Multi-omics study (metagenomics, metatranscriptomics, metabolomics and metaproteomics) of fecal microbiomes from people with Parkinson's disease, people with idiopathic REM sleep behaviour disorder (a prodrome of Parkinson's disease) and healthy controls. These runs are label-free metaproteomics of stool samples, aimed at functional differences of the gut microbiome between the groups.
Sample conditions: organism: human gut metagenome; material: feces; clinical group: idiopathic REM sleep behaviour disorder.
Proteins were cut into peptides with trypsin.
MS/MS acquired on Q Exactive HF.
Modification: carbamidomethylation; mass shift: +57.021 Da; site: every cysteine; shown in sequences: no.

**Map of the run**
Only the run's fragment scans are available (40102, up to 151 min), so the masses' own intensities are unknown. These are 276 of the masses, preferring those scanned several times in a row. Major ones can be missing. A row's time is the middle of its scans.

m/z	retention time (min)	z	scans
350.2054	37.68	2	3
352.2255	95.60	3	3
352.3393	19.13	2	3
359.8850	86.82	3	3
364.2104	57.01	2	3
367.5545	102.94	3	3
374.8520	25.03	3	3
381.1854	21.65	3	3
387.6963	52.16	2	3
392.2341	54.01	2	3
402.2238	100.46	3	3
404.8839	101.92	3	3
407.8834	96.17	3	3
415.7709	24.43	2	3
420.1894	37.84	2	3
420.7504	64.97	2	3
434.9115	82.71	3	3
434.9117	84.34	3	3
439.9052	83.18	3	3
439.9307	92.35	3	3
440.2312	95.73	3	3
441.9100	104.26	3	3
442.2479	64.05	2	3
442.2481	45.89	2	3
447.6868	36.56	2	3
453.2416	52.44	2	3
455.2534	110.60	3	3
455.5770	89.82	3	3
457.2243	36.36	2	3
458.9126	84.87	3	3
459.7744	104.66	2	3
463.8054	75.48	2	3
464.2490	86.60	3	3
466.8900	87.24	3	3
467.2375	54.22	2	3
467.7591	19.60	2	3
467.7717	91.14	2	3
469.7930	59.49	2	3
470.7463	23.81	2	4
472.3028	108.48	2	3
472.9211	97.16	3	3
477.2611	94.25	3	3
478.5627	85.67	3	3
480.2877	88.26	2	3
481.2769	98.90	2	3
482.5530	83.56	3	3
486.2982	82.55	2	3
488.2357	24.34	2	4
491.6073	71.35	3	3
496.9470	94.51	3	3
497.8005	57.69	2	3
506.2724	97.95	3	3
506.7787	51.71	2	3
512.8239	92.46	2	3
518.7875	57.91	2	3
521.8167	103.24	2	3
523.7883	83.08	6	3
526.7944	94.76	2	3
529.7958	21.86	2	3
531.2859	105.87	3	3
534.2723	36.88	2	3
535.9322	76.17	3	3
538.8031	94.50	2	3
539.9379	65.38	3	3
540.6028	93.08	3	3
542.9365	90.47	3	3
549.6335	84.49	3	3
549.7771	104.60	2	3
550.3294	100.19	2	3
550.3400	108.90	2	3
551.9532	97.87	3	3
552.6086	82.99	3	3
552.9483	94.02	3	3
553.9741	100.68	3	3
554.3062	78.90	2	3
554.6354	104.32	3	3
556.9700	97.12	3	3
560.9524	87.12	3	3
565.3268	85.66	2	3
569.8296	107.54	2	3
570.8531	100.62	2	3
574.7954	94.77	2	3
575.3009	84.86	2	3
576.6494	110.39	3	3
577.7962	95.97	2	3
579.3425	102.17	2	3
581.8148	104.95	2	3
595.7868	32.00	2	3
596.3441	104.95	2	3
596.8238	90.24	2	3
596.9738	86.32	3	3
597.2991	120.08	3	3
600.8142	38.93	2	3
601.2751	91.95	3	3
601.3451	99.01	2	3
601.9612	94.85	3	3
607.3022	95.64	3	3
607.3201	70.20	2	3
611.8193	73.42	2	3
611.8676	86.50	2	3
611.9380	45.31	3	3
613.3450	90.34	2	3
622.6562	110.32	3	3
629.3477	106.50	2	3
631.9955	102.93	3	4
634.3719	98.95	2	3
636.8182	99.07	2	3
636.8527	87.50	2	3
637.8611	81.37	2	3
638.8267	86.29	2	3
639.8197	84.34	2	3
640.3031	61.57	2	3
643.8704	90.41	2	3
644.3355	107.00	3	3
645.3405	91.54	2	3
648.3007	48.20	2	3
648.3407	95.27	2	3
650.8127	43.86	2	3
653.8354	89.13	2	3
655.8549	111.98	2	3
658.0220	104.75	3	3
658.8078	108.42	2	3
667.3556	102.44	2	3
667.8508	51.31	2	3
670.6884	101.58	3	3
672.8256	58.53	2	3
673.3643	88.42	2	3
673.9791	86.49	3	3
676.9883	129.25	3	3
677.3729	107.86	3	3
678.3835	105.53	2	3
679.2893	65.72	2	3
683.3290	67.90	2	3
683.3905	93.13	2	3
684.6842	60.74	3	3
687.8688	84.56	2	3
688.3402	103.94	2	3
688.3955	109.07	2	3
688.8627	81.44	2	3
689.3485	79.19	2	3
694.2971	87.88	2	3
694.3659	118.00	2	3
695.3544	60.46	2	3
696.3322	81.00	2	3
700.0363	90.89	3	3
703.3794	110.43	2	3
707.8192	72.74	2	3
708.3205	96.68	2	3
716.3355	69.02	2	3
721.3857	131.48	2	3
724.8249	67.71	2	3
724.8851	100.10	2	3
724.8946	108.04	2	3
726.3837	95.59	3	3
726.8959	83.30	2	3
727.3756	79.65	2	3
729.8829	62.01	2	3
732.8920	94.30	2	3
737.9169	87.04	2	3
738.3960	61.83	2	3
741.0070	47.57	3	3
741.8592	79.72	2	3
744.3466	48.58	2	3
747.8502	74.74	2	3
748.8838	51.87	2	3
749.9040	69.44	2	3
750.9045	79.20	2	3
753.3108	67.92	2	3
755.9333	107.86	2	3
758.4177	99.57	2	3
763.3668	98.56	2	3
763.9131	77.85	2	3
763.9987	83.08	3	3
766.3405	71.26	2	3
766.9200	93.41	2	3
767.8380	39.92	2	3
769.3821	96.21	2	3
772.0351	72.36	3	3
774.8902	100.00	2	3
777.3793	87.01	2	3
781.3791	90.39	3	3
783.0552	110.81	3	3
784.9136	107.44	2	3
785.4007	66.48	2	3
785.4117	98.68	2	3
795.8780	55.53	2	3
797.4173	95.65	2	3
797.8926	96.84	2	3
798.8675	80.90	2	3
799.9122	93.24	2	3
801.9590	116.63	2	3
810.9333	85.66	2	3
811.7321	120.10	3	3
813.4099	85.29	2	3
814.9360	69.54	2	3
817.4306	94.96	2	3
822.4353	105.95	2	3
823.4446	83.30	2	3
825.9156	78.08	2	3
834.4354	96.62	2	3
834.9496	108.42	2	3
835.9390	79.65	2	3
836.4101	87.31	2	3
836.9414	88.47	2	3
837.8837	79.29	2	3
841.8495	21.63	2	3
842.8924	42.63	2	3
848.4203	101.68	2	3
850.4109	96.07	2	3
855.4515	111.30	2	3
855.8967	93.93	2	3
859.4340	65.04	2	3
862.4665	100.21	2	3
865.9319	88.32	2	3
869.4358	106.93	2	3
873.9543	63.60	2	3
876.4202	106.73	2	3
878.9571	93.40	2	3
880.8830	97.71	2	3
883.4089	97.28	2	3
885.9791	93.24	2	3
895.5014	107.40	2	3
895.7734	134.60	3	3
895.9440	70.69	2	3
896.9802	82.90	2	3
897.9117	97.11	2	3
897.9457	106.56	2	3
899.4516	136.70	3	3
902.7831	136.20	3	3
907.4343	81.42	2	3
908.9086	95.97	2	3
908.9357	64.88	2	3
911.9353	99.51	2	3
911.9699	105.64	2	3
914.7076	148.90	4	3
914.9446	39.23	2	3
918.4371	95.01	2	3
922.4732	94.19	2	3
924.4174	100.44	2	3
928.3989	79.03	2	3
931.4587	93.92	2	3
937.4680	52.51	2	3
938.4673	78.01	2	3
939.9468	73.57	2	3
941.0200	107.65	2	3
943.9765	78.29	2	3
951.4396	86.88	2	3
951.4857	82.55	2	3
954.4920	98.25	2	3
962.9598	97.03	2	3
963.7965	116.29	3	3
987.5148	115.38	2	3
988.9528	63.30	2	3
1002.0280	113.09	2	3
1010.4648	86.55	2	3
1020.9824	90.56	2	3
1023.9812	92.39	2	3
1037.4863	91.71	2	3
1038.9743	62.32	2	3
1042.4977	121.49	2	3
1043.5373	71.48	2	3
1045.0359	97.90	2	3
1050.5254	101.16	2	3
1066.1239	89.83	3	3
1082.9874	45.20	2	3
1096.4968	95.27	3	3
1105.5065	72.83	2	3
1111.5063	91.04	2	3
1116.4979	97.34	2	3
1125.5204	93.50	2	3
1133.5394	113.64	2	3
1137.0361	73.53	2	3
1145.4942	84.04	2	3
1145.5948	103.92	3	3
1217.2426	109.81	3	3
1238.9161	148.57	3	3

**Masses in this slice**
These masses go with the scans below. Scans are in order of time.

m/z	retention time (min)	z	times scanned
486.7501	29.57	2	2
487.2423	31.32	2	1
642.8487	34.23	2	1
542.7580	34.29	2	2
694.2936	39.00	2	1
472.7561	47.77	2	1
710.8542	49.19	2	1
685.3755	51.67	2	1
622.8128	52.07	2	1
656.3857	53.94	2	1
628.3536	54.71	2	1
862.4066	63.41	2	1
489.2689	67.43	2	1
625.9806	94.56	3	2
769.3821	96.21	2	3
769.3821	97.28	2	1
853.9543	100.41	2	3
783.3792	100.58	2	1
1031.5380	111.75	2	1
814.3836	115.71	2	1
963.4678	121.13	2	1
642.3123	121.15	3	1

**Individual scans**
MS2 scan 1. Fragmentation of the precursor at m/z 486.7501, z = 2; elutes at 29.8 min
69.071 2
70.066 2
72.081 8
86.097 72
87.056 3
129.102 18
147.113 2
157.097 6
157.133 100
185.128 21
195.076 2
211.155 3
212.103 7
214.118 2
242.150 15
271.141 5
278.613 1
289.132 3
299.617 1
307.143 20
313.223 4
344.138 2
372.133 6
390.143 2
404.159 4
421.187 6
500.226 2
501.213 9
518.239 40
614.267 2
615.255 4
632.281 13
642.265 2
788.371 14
Labelled peaks: {"147.113": "y1 +K", "307.143": "y2 +C", "421.187": "y3 +N", "518.239": "y4 +P", "632.281": "y5 +N", "788.371": "y7 +GV", "185.128": "b2 +AI", "242.150": "b3 +G", "129.102": "y1-H2O", "289.132": "y2-H2O", "404.159": "y3-NH3", "500.226": "y4-H2O", "501.213": "y4-NH3", "615.255": "y5-NH3", "157.133": "a2", "157.097": "internal-GV", "212.103": "internal-NP", "214.118": "internal-VN", "271.141": "internal-GVN", "372.133": "internal-PNC", "70.066": "Imm-P", "72.081": "Imm-V", "86.097": "Imm-L/I", "87.056": "Imm-N"}
What it could be:
* AIGVNPNCK (confidence 99%)

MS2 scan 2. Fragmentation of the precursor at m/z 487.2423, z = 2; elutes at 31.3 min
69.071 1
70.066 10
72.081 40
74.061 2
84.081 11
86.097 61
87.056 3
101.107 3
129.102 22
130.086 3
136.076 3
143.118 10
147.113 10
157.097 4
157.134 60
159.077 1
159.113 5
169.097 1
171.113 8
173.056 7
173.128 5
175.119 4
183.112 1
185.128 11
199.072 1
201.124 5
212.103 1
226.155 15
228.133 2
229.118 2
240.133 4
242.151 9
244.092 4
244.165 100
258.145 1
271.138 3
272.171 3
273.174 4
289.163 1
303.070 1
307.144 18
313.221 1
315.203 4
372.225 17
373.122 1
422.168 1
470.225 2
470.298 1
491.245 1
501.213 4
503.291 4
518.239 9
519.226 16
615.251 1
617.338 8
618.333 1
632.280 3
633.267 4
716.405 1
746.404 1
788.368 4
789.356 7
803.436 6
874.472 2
Compared with scan 1, this peptide measures about 0.98 Da heavier. Shared peaks include that scan's b2, b3, y1 and y2. Shifted by that mass: that scan's y3 to 422.168, y4 to 519.226, y5 to 633.267, y7 to 789.356.
Labelled peaks: {"147.113": "y1 +K", "307.144": "y2 +C", "422.168": "y3 +N(+0.98)", "519.226": "y4 +P", "633.267": "y5 +N", "789.356": "y7 +GV", "185.128": "b2 +AI", "242.151": "b3 +G", "129.102": "y1-H2O", "130.086": "y1-NH3", "501.213": "y4-H2O", "157.134": "a2", "143.118": "internal-IG-CO", "157.097": "internal-GV", "171.113": "internal-IG", "212.103": "internal-NP", "271.138": "internal-GVN", "70.066": "Imm-P", "72.081": "Imm-V", "84.081": "Imm-K-NH3", "86.097": "Imm-L/I", "87.056": "Imm-N", "101.107": "Imm-K"}
What it could be:
* AIGVNPN(+0.98)CK (confidence 90%)
* AIGVN(+0.98)PNCK (confidence 10%)

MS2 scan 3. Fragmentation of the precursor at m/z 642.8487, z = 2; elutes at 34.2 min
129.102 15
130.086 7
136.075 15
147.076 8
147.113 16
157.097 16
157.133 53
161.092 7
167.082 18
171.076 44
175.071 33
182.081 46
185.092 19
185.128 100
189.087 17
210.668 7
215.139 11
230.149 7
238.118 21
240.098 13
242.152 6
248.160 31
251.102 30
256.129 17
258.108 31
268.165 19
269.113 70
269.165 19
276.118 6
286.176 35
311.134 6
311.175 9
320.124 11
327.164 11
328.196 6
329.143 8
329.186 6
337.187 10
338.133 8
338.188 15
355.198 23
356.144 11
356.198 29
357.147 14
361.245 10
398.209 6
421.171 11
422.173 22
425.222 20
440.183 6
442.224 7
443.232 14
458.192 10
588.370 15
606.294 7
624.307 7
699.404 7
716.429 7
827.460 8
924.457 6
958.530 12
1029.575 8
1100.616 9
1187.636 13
Labelled peaks: {"147.113": "y1 +K", "248.160": "y2 +T", "361.245": "y3 +I", "588.370": "y6 +GGI", "716.429": "y7 +Q", "958.530": "y9 +NQ", "1029.575": "y10 +A", "1100.616": "y11 +A", "1187.636": "y12 +S", "185.092": "b2 +PS", "256.129": "b3 +A", "327.164": "b4 +A", "924.457": "b10", "129.102": "y1-H2O", "130.086": "y1-NH3", "230.149": "y2-H2O", "286.176": "y6-NH3(2+)", "699.404": "y7-NH3", "827.460": "y8-NH3", "167.082": "b2-H2O", "238.118": "b3-H2O", "157.097": "a2"}
What it could be:
* PSAANQQGGIITK (confidence 99%)

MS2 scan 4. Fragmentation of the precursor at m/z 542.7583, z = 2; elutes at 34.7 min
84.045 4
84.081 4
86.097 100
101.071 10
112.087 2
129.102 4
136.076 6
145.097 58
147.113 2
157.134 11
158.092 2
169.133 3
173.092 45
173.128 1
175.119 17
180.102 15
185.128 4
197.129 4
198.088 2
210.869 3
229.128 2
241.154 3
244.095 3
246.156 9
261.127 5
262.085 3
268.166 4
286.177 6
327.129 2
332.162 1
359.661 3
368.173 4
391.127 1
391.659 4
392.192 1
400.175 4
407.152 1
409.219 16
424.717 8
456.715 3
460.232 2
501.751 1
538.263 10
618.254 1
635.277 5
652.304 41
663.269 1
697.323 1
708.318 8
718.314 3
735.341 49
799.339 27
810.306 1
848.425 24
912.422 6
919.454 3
Labelled peaks: none made
What it could be: unidentified

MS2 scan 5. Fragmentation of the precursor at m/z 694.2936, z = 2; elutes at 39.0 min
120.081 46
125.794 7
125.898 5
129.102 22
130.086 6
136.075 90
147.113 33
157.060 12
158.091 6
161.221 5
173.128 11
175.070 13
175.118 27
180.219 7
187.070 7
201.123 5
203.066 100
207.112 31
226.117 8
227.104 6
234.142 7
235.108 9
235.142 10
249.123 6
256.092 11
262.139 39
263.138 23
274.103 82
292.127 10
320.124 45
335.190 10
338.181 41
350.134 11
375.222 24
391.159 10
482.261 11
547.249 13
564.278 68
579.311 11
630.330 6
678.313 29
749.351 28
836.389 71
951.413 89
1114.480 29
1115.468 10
Labelled peaks: {"175.118": "y1 +R", "338.181": "y2 +Y", "564.278": "y4 +PE", "678.313": "y5 +N", "749.351": "y6 +A", "836.389": "y7 +S", "951.413": "y8 +D", "1114.480": "y9 +Y", "203.066": "b2 +SD", "274.103": "b3 +A", "158.091": "y1-NH3", "547.249": "y4-NH3", "256.092": "b3-H2O", "175.070": "a2", "187.070": "internal-DA", "207.112": "internal-AY-CO", "227.104": "internal-PE", "235.108": "internal-AY", "350.134": "internal-DAY", "136.075": "Imm-Y"}
What it could be:
* SDAYDSANPEYR (confidence 99%)

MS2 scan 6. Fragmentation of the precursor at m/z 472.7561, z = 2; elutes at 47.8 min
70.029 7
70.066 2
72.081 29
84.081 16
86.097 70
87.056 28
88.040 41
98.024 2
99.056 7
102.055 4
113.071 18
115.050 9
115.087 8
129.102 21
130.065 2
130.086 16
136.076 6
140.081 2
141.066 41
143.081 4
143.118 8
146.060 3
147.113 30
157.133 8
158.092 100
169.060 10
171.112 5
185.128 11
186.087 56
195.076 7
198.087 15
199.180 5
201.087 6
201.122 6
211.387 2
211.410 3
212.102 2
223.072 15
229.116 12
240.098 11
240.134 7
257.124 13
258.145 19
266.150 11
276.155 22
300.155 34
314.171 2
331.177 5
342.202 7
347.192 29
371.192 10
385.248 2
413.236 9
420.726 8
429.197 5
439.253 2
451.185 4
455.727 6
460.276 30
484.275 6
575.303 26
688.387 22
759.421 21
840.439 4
Labelled peaks: {"147.113": "y1 +K", "276.155": "y2 +E", "347.192": "y3 +A", "460.276": "y4 +I", "688.387": "y6 +DL", "759.421": "y7 +A", "186.087": "b2 +NA", "257.124": "b3 +A", "129.102": "y1-H2O", "130.086": "y1-NH3", "258.145": "y2-H2O", "169.060": "b2-NH3", "240.098": "b3-NH3", "87.056": "a1", "158.092": "a2", "115.087": "internal-AA-CO", "143.081": "internal-AA", "157.133": "internal-IA-CO", "185.128": "internal-IA", "201.087": "internal-AE", "201.122": "internal-DL-CO", "229.116": "internal-DL", "300.155": "internal-ADL", "314.171": "internal-IAE", "342.202": "internal-DLI", "371.192": "internal-AADL", "413.236": "internal-ADLI", "84.081": "Imm-K-NH3", "86.097": "Imm-L/I", "88.040": "Imm-D", "102.055": "Imm-E"}
What it could be:
* NAADLIAEK (confidence 95%)

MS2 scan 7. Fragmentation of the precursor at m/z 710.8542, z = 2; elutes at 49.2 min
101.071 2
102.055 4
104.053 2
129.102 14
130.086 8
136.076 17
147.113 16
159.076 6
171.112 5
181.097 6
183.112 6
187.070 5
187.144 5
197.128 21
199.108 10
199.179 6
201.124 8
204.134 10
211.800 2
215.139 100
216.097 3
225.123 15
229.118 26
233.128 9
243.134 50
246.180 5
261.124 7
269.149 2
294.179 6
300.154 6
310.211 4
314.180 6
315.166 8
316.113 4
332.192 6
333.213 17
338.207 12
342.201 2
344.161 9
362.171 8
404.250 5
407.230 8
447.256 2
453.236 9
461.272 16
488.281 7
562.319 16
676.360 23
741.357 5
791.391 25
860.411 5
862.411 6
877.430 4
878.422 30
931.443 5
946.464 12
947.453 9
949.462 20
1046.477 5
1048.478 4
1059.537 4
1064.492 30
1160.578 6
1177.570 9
Labelled peaks: {"147.113": "y1 +K", "204.134": "y2 +G", "332.192": "y3 +Q", "488.281": "y5 +GV", "946.464": "y9", "1059.537": "y10 +I", "1160.578": "y11 +T", "261.124": "b2 +YP", "362.171": "b3 +T", "129.102": "y1-H2O", "130.086": "y1-NH3", "314.180": "y3-H2O", "315.166": "y3-NH3", "344.161": "b3-H2O", "233.128": "a2", "101.071": "Imm-Q", "102.055": "Imm-E", "136.076": "Imm-Y"}
What it could be:
* YPTISQENGVQGK (confidence 99%)

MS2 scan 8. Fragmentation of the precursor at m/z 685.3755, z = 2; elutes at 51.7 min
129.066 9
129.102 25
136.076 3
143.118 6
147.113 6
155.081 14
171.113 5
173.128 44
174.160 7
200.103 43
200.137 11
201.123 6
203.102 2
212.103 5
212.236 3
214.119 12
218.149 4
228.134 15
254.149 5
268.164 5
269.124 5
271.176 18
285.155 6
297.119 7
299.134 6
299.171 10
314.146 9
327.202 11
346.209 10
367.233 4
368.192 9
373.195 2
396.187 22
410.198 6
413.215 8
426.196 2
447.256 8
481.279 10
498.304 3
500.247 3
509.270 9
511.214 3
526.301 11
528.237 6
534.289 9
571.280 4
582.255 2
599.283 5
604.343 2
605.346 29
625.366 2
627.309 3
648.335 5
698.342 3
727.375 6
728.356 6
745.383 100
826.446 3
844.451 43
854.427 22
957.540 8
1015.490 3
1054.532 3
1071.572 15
Labelled peaks: {"147.113": "y1 +K", "218.149": "y2 +A", "346.209": "y4 +GA", "447.256": "y5 +T", "534.289": "y6 +S", "648.335": "y7 +N", "745.383": "y8 +P", "373.195": "y8(2+)", "844.451": "y9 +V", "957.540": "y10 +I", "1071.572": "y11 +N", "129.066": "b2 +AG", "200.103": "b3 +A", "299.171": "b4 +V", "413.215": "b5 +N", "526.301": "b6 +I", "625.366": "b7 +V", "129.102": "y1-H2O", "200.137": "y2-H2O", "201.123": "y2-NH3", "271.176": "y3-H2O", "727.375": "y8-H2O", "728.356": "y8-NH3", "826.446": "y9-H2O", "396.187": "b5-NH3", "509.270": "b6-NH3", "498.304": "a6", "143.118": "internal-AV-CO", "171.113": "internal-AV", "212.103": "internal-PN", "214.119": "internal-VN", "228.134": "internal-NI", "285.155": "internal-AVN", "299.134": "internal-PNS", "327.202": "internal-VNI"}
What it could be:
* AGAVNIVPNSTGAAK (confidence 99%)

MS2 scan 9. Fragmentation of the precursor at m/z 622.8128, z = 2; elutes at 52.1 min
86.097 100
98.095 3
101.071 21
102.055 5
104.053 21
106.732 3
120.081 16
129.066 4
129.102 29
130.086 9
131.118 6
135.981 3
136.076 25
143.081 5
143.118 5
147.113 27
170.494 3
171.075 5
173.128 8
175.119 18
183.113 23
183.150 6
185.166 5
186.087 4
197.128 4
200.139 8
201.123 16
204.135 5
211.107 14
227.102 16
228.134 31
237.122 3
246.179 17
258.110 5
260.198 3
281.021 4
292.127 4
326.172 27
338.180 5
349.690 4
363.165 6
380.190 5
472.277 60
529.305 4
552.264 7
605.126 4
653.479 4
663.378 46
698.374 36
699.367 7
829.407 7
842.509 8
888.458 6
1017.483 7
Labelled peaks: {"147.113": "y1 +K", "246.179": "y2 +V", "472.277": "y4 +PE", "698.374": "y6 +PE", "349.690": "y6(2+)", "829.407": "y7 +M", "1017.483": "y9 +ST", "228.134": "b2 +LN", "129.102": "y1-H2O", "130.086": "y1-NH3", "211.107": "b2-NH3", "200.139": "a2", "227.102": "internal-PE", "326.172": "internal-PEV", "552.264": "internal-PEPEV", "86.097": "Imm-L/I", "102.055": "Imm-E", "104.053": "Imm-M"}
What it could be:
* LNSTMPEPEVK (confidence 85%)

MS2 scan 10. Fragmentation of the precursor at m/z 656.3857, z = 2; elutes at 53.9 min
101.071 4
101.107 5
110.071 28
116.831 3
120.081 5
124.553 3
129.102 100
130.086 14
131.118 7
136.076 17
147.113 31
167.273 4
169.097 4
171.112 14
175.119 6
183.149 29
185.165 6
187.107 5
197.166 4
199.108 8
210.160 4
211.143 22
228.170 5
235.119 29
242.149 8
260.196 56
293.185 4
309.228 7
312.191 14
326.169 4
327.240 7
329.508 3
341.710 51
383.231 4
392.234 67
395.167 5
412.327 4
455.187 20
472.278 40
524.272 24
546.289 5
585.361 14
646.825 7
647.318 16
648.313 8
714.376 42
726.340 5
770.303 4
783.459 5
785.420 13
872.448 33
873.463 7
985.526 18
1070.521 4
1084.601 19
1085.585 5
Labelled peaks: {"147.113": "y1 +K", "260.196": "y2 +L", "546.289": "y5 +GND", "714.376": "y7 +PA", "785.420": "y8 +A", "872.448": "y9 +S", "985.526": "y10 +I", "1084.601": "y11 +V", "228.170": "b2 +KV", "327.240": "b3 +V", "129.102": "y1-H2O", "130.086": "y1-NH3", "210.160": "b2-H2O", "211.143": "b2-NH3", "309.228": "b3-H2O", "101.107": "a1", "455.187": "internal-PAGND"}
What it could be:
* KVVISAPAGNDLK (confidence 99%)

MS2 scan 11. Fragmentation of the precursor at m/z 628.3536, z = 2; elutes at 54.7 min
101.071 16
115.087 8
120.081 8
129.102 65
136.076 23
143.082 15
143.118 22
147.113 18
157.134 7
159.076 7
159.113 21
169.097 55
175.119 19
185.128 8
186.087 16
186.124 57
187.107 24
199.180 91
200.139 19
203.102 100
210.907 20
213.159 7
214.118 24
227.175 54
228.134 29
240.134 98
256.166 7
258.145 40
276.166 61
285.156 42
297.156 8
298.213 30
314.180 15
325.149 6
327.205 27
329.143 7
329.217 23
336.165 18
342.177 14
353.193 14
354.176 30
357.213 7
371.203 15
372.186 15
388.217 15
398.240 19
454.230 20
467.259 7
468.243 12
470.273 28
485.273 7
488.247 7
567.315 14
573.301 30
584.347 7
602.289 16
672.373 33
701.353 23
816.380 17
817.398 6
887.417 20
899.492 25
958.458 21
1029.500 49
Labelled peaks: {"203.102": "y2 +PS", "388.217": "y4 +GK", "573.301": "y6 +GQ", "672.373": "y7 +V", "899.492": "y9 +NI", "187.107": "b2 +VS", "258.145": "b3 +A", "357.213": "b4 +V", "584.347": "b6 +NI", "169.097": "b2-H2O", "240.134": "b3-H2O", "454.230": "b5-NH3", "567.315": "b6-NH3", "159.113": "a2", "329.217": "a4", "285.156": "internal-AVN", "314.180": "internal-QGK", "327.205": "internal-VNI", "342.177": "internal-VGQG", "371.203": "internal-GQGK", "372.186": "internal-SAVN", "398.240": "internal-AVNI", "101.071": "Imm-Q"}
What it could be:
* VSAVNIVGQGKPS (confidence 99%)

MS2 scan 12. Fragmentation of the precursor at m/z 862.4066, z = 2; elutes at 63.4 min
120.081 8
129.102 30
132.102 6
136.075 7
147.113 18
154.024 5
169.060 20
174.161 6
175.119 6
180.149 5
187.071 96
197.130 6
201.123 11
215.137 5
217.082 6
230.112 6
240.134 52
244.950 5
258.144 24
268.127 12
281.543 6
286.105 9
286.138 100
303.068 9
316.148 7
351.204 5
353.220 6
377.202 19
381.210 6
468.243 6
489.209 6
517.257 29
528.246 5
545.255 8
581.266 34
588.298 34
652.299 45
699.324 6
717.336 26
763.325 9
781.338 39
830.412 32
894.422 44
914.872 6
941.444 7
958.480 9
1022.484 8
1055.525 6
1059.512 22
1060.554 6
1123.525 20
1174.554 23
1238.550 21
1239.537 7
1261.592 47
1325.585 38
Labelled peaks: {"147.113": "y1 +K", "377.202": "y3 +TE", "581.266": "y5 +GM(+15.99)", "652.299": "y6 +A", "781.338": "y7 +E", "894.422": "y8 +L", "1022.484": "y9 +Q", "1123.525": "y10 +T", "1238.550": "y11 +D", "1325.585": "y12 +S", "187.071": "b2 +EG", "286.138": "b3 +V", "129.102": "y1-H2O", "517.257": "y5-CH4SO", "588.298": "y6-CH4SO", "717.336": "y7-CH4SO", "763.325": "y7-H2O", "958.480": "y9-CH4SO", "1174.554": "y11-CH4SO", "1261.592": "y12-CH4SO", "169.060": "b2-H2O", "268.127": "b3-H2O", "381.210": "b4-H2O", "468.243": "b5-H2O", "258.144": "a3", "201.123": "internal-LS", "217.082": "internal-DT", "230.112": "internal-TQ", "316.148": "internal-LSD"}
What it could be:
* EGVLSDTQLEAGM(+15.99)TEK (confidence 99%)

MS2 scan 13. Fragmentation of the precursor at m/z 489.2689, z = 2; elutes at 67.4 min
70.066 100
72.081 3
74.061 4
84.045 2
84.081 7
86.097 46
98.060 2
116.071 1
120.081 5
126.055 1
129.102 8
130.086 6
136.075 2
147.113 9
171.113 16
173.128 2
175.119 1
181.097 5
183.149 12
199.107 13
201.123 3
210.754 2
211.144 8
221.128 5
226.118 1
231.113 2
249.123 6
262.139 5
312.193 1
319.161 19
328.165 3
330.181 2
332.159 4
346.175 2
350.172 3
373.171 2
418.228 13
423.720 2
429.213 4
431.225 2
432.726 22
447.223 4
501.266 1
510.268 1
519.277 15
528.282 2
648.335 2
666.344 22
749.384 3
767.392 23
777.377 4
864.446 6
Labelled peaks: {"147.113": "y1 +K", "262.139": "y2 +D", "319.161": "y3 +G", "418.228": "y4 +V", "519.277": "y5 +T", "666.344": "y6 +F", "767.392": "y7 +T", "864.446": "y8 +P", "432.726": "y8(2+)", "211.144": "b2 +LP", "312.193": "b3 +T", "129.102": "y1-H2O", "130.086": "y1-NH3", "501.266": "y5-H2O", "648.335": "y6-H2O", "749.384": "y7-H2O", "423.720": "y8-H2O(2+)", "183.149": "a2", "171.113": "internal-PT-CO", "173.128": "internal-TV-CO", "181.097": "internal-PT-H2O", "199.107": "internal-PT", "201.123": "internal-TV", "221.128": "internal-TF-CO", "231.113": "internal-TF-H2O", "249.123": "internal-TF", "328.165": "internal-PTF-H2O", "332.159": "internal-TFT-H2O", "346.175": "internal-PTF", "350.172": "internal-TFT", "373.171": "internal-TVGD", "447.223": "internal-PTFT", "70.066": "Imm-P", "72.081": "Imm-V", "74.061": "Imm-T", "84.081": "Imm-K-NH3", "86.097": "Imm-L/I", "120.081": "Imm-F"}
What it could be:
* LPTFTVGDK (confidence 99%)

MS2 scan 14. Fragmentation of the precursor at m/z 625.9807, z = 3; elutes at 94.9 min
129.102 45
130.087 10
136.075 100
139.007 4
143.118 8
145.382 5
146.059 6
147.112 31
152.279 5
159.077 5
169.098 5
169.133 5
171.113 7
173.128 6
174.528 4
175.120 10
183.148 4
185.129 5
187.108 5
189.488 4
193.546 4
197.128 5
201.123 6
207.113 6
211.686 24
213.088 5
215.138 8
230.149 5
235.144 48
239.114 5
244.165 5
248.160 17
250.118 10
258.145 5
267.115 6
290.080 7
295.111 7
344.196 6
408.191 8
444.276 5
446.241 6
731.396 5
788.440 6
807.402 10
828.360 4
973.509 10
Labelled peaks: none made
What it could be: none found

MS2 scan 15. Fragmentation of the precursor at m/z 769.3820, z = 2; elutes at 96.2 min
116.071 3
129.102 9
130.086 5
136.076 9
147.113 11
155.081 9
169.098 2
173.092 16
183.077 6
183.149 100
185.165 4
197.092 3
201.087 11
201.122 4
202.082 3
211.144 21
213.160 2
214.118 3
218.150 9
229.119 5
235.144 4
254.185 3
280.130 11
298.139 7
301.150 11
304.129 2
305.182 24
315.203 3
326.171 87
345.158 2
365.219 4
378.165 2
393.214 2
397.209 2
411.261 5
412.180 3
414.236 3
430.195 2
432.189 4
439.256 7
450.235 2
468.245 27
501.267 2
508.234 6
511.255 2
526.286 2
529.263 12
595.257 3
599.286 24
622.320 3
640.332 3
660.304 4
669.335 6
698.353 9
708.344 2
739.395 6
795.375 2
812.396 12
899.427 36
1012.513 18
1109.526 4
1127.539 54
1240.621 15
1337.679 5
Labelled peaks: {"147.113": "y1 +K", "218.150": "y2 +A", "305.182": "y3 +S", "468.245": "y4 +Y", "599.286": "y5 +M", "698.353": "y6 +V", "812.396": "y7 +N", "899.427": "y8 +S", "1012.513": "y9 +L", "1127.539": "y10 +D", "1240.621": "y11 +I", "1337.679": "y12 +P", "201.087": "b2 +EA", "298.139": "b3 +P", "129.102": "y1-H2O", "130.086": "y1-NH3", "201.122": "y2-NH3", "450.235": "y4-H2O", "795.375": "y7-NH3", "1109.526": "y10-H2O", "183.077": "b2-H2O", "280.130": "b3-H2O", "393.214": "b4-H2O", "173.092": "a2", "169.098": "internal-AP", "183.149": "internal-PI-CO", "202.082": "internal-SN", "211.144": "internal-PI", "214.118": "internal-NV", "229.119": "internal-ID", "301.150": "internal-SNV", "326.171": "internal-PID", "345.158": "internal-NVM", "397.209": "internal-APID", "414.236": "internal-LSNV", "430.195": "internal-DLSN", "432.189": "internal-SNVM", "439.256": "internal-PIDL", "526.286": "internal-PIDLS", "640.332": "internal-PIDLSN", "136.076": "Imm-Y"}
What it could be:
* EAPIDLSNVMYSAK (confidence 99%)

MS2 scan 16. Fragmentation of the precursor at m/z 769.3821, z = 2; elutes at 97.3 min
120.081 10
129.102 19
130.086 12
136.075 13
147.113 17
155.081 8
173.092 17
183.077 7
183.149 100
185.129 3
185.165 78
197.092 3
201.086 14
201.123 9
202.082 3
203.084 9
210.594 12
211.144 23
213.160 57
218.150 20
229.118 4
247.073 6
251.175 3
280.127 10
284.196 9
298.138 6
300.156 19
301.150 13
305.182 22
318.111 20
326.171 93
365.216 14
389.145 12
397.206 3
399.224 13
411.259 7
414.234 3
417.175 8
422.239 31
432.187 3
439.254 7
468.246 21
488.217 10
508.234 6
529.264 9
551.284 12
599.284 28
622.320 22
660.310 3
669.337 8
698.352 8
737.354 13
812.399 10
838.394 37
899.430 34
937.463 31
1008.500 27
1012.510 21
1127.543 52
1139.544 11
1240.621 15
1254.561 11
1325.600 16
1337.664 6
Same precursor as scan 15. Recurring here: that scan's y5, y6, y7, y8, y9, y10, y11 and y12.
Labelled peaks: {"147.113": "y1 +K", "218.150": "y2 +A", "305.182": "y3 +S", "468.246": "y4 +Y", "599.284": "y5 +M", "698.352": "y6 +V", "812.399": "y7 +N", "899.430": "y8 +S", "1012.510": "y9 +L", "1127.543": "y10 +D", "1240.621": "y11 +I", "1337.664": "y12 +P", "669.337": "y12(2+)", "201.086": "b2 +EA", "298.138": "b3 +P", "129.102": "y1-H2O", "130.086": "y1-NH3", "201.123": "y2-NH3", "183.077": "b2-H2O", "280.127": "b3-H2O", "508.234": "b5-H2O", "173.092": "a2", "301.150": "internal-SNV", "326.171": "internal-PID", "397.206": "internal-APID", "414.234": "internal-LSNV", "432.187": "internal-SNVM", "439.254": "internal-PIDL", "136.075": "Imm-Y"}
What it could be:
* EAPIDLSNVMYSAK (confidence 99%)

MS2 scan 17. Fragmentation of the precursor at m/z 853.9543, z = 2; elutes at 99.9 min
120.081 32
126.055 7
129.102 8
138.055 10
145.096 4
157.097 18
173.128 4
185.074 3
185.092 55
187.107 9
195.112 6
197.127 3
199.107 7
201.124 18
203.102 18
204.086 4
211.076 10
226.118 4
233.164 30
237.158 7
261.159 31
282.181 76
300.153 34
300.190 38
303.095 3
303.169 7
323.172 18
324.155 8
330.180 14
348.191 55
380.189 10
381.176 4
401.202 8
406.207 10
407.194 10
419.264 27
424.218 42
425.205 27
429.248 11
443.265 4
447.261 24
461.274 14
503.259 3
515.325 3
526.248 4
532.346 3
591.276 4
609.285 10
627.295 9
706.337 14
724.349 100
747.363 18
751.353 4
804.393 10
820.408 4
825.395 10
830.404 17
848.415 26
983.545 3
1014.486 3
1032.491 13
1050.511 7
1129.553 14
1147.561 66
Labelled peaks: {"203.102": "y2 +SP", "300.153": "y3 +P", "401.202": "y4 +T", "627.295": "y6 +PE", "724.349": "y7 +P", "825.395": "y8 +T", "1050.511": "y10 +PQ", "1147.561": "y11 +P", "187.107": "b2 +VS", "300.190": "b3 +L", "447.261": "b4 +F", "983.545": "b9", "185.092": "y2-H2O", "609.285": "y6-H2O", "706.337": "y7-H2O", "1032.491": "y10-H2O", "1129.553": "y11-H2O", "282.181": "b3-H2O", "429.248": "b4-H2O", "419.264": "a4", "173.128": "internal-SL-CO", "195.112": "internal-PP", "199.107": "internal-TP", "201.124": "internal-SL", "226.118": "internal-PQ", "233.164": "internal-LF-CO", "261.159": "internal-LF", "323.172": "internal-PPQ", "324.155": "internal-PPE", "330.180": "internal-SLF-H2O", "348.191": "internal-SLF", "424.218": "internal-PPQT", "425.205": "internal-TPPE", "461.274": "internal-SLFI", "120.081": "Imm-F"}
What it could be:
* VSLFIPPQTPPETPSP (confidence 99%)

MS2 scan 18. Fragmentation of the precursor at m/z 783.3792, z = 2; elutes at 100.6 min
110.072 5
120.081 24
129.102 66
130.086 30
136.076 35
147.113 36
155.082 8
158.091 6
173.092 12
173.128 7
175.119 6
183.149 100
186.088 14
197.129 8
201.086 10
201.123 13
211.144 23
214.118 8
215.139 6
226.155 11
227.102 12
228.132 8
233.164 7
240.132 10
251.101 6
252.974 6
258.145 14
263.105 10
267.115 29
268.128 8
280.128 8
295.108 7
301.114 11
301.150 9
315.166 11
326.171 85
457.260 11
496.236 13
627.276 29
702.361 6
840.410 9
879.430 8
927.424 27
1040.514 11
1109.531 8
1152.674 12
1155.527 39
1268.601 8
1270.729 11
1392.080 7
Relative to scan 16, the neutral mass is about 27.99 Da heavier. Recurring here: scan 16's b2 and y1. Shifted by that mass: scan 16's y4 to 496.236, y5 to 627.276, y8 to 927.424, y9 to 1040.514, y10 to 1155.527.
Labelled peaks: {"147.113": "y1 +K", "496.236": "y4 +YS(+27.99)A", "627.276": "y5 +M", "927.424": "y8 +SNV", "1040.514": "y9 +L", "1155.527": "y10 +D", "1268.601": "y11 +I", "201.086": "b2 +EA", "840.410": "b8", "129.102": "y1-H2O", "130.086": "y1-NH3", "201.123": "y2-NH3", "315.166": "y3-H2O", "280.128": "b3-H2O", "173.092": "a2", "301.150": "internal-SNV", "326.171": "internal-PID", "136.076": "Imm-Y"}
What it could be:
* EAPIDLSNVMYS(+27.99)AK (confidence 85%)

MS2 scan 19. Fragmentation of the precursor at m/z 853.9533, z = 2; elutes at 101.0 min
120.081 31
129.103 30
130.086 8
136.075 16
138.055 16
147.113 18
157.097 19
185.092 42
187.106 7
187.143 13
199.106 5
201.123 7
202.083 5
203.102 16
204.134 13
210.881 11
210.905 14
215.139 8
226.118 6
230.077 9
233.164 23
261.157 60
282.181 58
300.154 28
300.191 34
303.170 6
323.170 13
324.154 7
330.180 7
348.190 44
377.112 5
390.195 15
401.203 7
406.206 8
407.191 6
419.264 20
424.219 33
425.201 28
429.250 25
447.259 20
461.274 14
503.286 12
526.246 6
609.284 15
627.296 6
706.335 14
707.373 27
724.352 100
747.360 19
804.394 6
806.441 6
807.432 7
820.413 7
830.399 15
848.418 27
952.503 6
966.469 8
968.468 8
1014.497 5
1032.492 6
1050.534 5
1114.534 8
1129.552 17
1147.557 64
The same precursor as scan 17. Recurring here: that scan's b3, b4, y2, y3, y4, y6, y7 and y11.
Labelled peaks: {"203.102": "y2 +SP", "300.154": "y3 +P", "401.203": "y4 +T", "627.296": "y6 +PE", "724.352": "y7 +P", "1147.557": "y11", "187.106": "b2 +VS", "300.191": "b3 +L", "447.259": "b4 +F", "185.092": "y2-H2O", "609.284": "y6-H2O", "706.335": "y7-H2O", "1032.492": "y10-H2O", "1129.552": "y11-H2O", "282.181": "b3-H2O", "429.250": "b4-H2O", "419.264": "a4", "199.106": "internal-TP", "201.123": "internal-SL", "226.118": "internal-PQ", "233.164": "internal-LF-CO", "261.157": "internal-LF", "323.170": "internal-PPQ", "324.154": "internal-PPE", "330.180": "internal-SLF-H2O", "348.190": "internal-SLF", "424.219": "internal-PPQT", "425.201": "internal-TPPE", "461.274": "internal-SLFI", "120.081": "Imm-F"}
What it could be:
* VSLFIPPQTPPETPSP (confidence 99%)

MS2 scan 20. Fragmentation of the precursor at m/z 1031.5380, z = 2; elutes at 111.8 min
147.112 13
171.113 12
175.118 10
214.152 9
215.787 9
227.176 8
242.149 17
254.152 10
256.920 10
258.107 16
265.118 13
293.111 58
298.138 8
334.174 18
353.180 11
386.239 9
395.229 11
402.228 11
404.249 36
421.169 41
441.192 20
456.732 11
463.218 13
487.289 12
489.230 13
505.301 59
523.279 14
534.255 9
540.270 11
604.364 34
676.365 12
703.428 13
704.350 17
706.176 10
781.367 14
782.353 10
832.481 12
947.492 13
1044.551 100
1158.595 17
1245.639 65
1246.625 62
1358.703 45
Labelled peaks: {"147.112": "y1 +K", "404.249": "y4 +GTV", "505.301": "y5 +T", "604.364": "y6 +V", "703.428": "y7 +V", "832.481": "y8 +E", "947.492": "y9 +D", "1044.551": "y10 +P", "1158.595": "y11 +N", "1245.639": "y12 +S", "1358.703": "y13 +L", "171.113": "b2 +GI", "334.174": "b3 +Y", "463.218": "b4 +E", "704.350": "b6 +QL", "386.239": "y4-H2O", "487.289": "y5-H2O", "676.365": "a6", "214.152": "internal-QL-CO", "227.176": "internal-LL", "242.149": "internal-QL", "258.107": "internal-EQ", "265.118": "internal-YE-CO", "293.111": "internal-YE", "421.169": "internal-YEQ", "441.192": "internal-PDEV", "534.255": "internal-IYEQ"}
What it could be:
* GIYEQLLSNPDEVVTGTVK (confidence 99%)

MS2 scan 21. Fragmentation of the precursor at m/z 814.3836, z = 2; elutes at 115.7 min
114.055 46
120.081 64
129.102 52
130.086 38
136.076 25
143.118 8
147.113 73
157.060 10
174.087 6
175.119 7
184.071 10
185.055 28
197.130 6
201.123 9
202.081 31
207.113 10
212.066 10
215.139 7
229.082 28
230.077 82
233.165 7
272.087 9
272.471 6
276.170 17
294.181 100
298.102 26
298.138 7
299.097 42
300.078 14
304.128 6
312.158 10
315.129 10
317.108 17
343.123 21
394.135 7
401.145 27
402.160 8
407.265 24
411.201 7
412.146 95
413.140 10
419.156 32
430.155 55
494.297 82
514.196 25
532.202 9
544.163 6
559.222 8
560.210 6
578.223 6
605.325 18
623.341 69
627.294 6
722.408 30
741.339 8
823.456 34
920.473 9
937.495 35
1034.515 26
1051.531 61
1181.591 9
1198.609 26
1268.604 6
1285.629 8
Labelled peaks: {"147.113": "y1 +K", "294.181": "y2 +F", "407.265": "y3 +L", "494.297": "y4 +S", "623.341": "y5 +E", "722.408": "y6 +V", "823.456": "y7 +T", "937.495": "y8 +N", "1051.531": "y9 +N", "1198.609": "y10 +F", "1285.629": "y11 +S", "114.055": "b1 +(+42.01)-A", "229.082": "b2 +D", "343.123": "b3 +N", "430.155": "b4 +S", "129.102": "y1-H2O", "130.086": "y1-NH3", "276.170": "y2-H2O", "605.325": "y5-H2O", "920.473": "y8-NH3", "1034.515": "y9-NH3", "1181.591": "y10-NH3", "1268.604": "y11-NH3", "412.146": "b4-H2O", "559.222": "b5-H2O", "315.129": "a3", "402.160": "a4", "174.087": "internal-NS-CO", "184.071": "internal-NS-H2O", "201.123": "internal-TV", "202.081": "internal-NS", "230.077": "internal-DN", "299.097": "internal-DNS-H2O", "317.108": "internal-DNS", "120.081": "Imm-F"}
What it could be:
* (+42.01)-ADNSFNNTVESLFK (confidence 99%)

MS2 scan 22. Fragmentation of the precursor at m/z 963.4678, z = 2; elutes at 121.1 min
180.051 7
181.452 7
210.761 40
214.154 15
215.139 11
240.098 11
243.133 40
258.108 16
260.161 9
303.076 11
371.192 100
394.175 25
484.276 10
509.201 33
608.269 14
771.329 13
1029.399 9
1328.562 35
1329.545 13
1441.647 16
Labelled peaks: {"394.175": "y3 +SCK", "509.201": "y4 +D", "608.269": "y5 +V", "771.329": "y6 +Y", "1328.562": "y11", "1441.647": "y12 +I", "243.133": "b2 +IE", "371.192": "b3 +Q", "484.276": "b4 +I", "215.139": "a2", "240.098": "internal-EQ-H2O", "258.108": "internal-EQ"}
What it could be:
* IEQIIGEIEEYVDSCK with an M+1 precursor (confidence 99%)

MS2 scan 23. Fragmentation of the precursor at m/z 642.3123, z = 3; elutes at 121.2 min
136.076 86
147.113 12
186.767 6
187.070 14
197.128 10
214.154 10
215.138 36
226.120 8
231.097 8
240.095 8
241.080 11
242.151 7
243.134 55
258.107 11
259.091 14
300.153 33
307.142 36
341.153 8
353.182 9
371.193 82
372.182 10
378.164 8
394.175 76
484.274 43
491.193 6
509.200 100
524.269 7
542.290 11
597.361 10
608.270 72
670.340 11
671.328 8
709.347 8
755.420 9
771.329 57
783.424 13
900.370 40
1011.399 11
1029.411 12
Labelled peaks: {"147.113": "y1 +K", "307.142": "y2 +C", "394.175": "y3 +S", "509.200": "y4 +D", "608.270": "y5 +V", "771.329": "y6 +Y", "900.370": "y7 +E", "1029.411": "y8 +E", "243.134": "b2 +IE", "371.193": "b3 +Q", "484.274": "b4 +I", "597.361": "b5 +I", "783.424": "b7 +GE", "491.193": "y4-H2O", "1011.399": "y8-H2O", "353.182": "b3-H2O", "215.138": "a2", "187.070": "internal-GE", "214.154": "internal-QI-CO", "231.097": "internal-EE-CO", "240.095": "internal-EQ-H2O", "241.080": "internal-EE-H2O", "242.151": "internal-QI", "258.107": "internal-EQ", "259.091": "internal-EE", "300.153": "internal-IGE", "378.164": "internal-YVD", "136.076": "Imm-Y"}
What it could be:
* IEQIIGEIEEYVDSCK (confidence 99%)

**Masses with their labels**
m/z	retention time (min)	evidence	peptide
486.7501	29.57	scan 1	AIGVNPNCK
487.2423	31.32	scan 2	AIGVNPN(+0.98)CK (site uncertain)
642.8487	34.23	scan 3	PSAANQQGGIITK
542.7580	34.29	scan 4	unassigned
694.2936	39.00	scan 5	SDAYDSANPEYR
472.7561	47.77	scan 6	NAADLIAEK
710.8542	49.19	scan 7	YPTISQENGVQGK
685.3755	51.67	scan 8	AGAVNIVPNSTGAAK
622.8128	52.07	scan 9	LNSTMPEPEVK
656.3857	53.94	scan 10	KVVISAPAGNDLK
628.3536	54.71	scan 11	VSAVNIVGQGKPS
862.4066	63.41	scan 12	EGVLSDTQLEAGM(+15.99)TEK
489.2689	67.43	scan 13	LPTFTVGDK
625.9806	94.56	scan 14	unassigned
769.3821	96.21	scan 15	EAPIDLSNVMYSAK
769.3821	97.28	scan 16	EAPIDLSNVMYSAK
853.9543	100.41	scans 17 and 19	VSLFIPPQTPPETPSP
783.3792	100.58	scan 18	EAPIDLSNVMYS(+27.99)AK
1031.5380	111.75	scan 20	GIYEQLLSNPDEVVTGTVK
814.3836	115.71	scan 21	(+42.01)-ADNSFNNTVESLFK
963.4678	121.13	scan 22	IEQIIGEIEEYVDSCK with an M+1 precursor
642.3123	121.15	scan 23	IEQIIGEIEEYVDSCK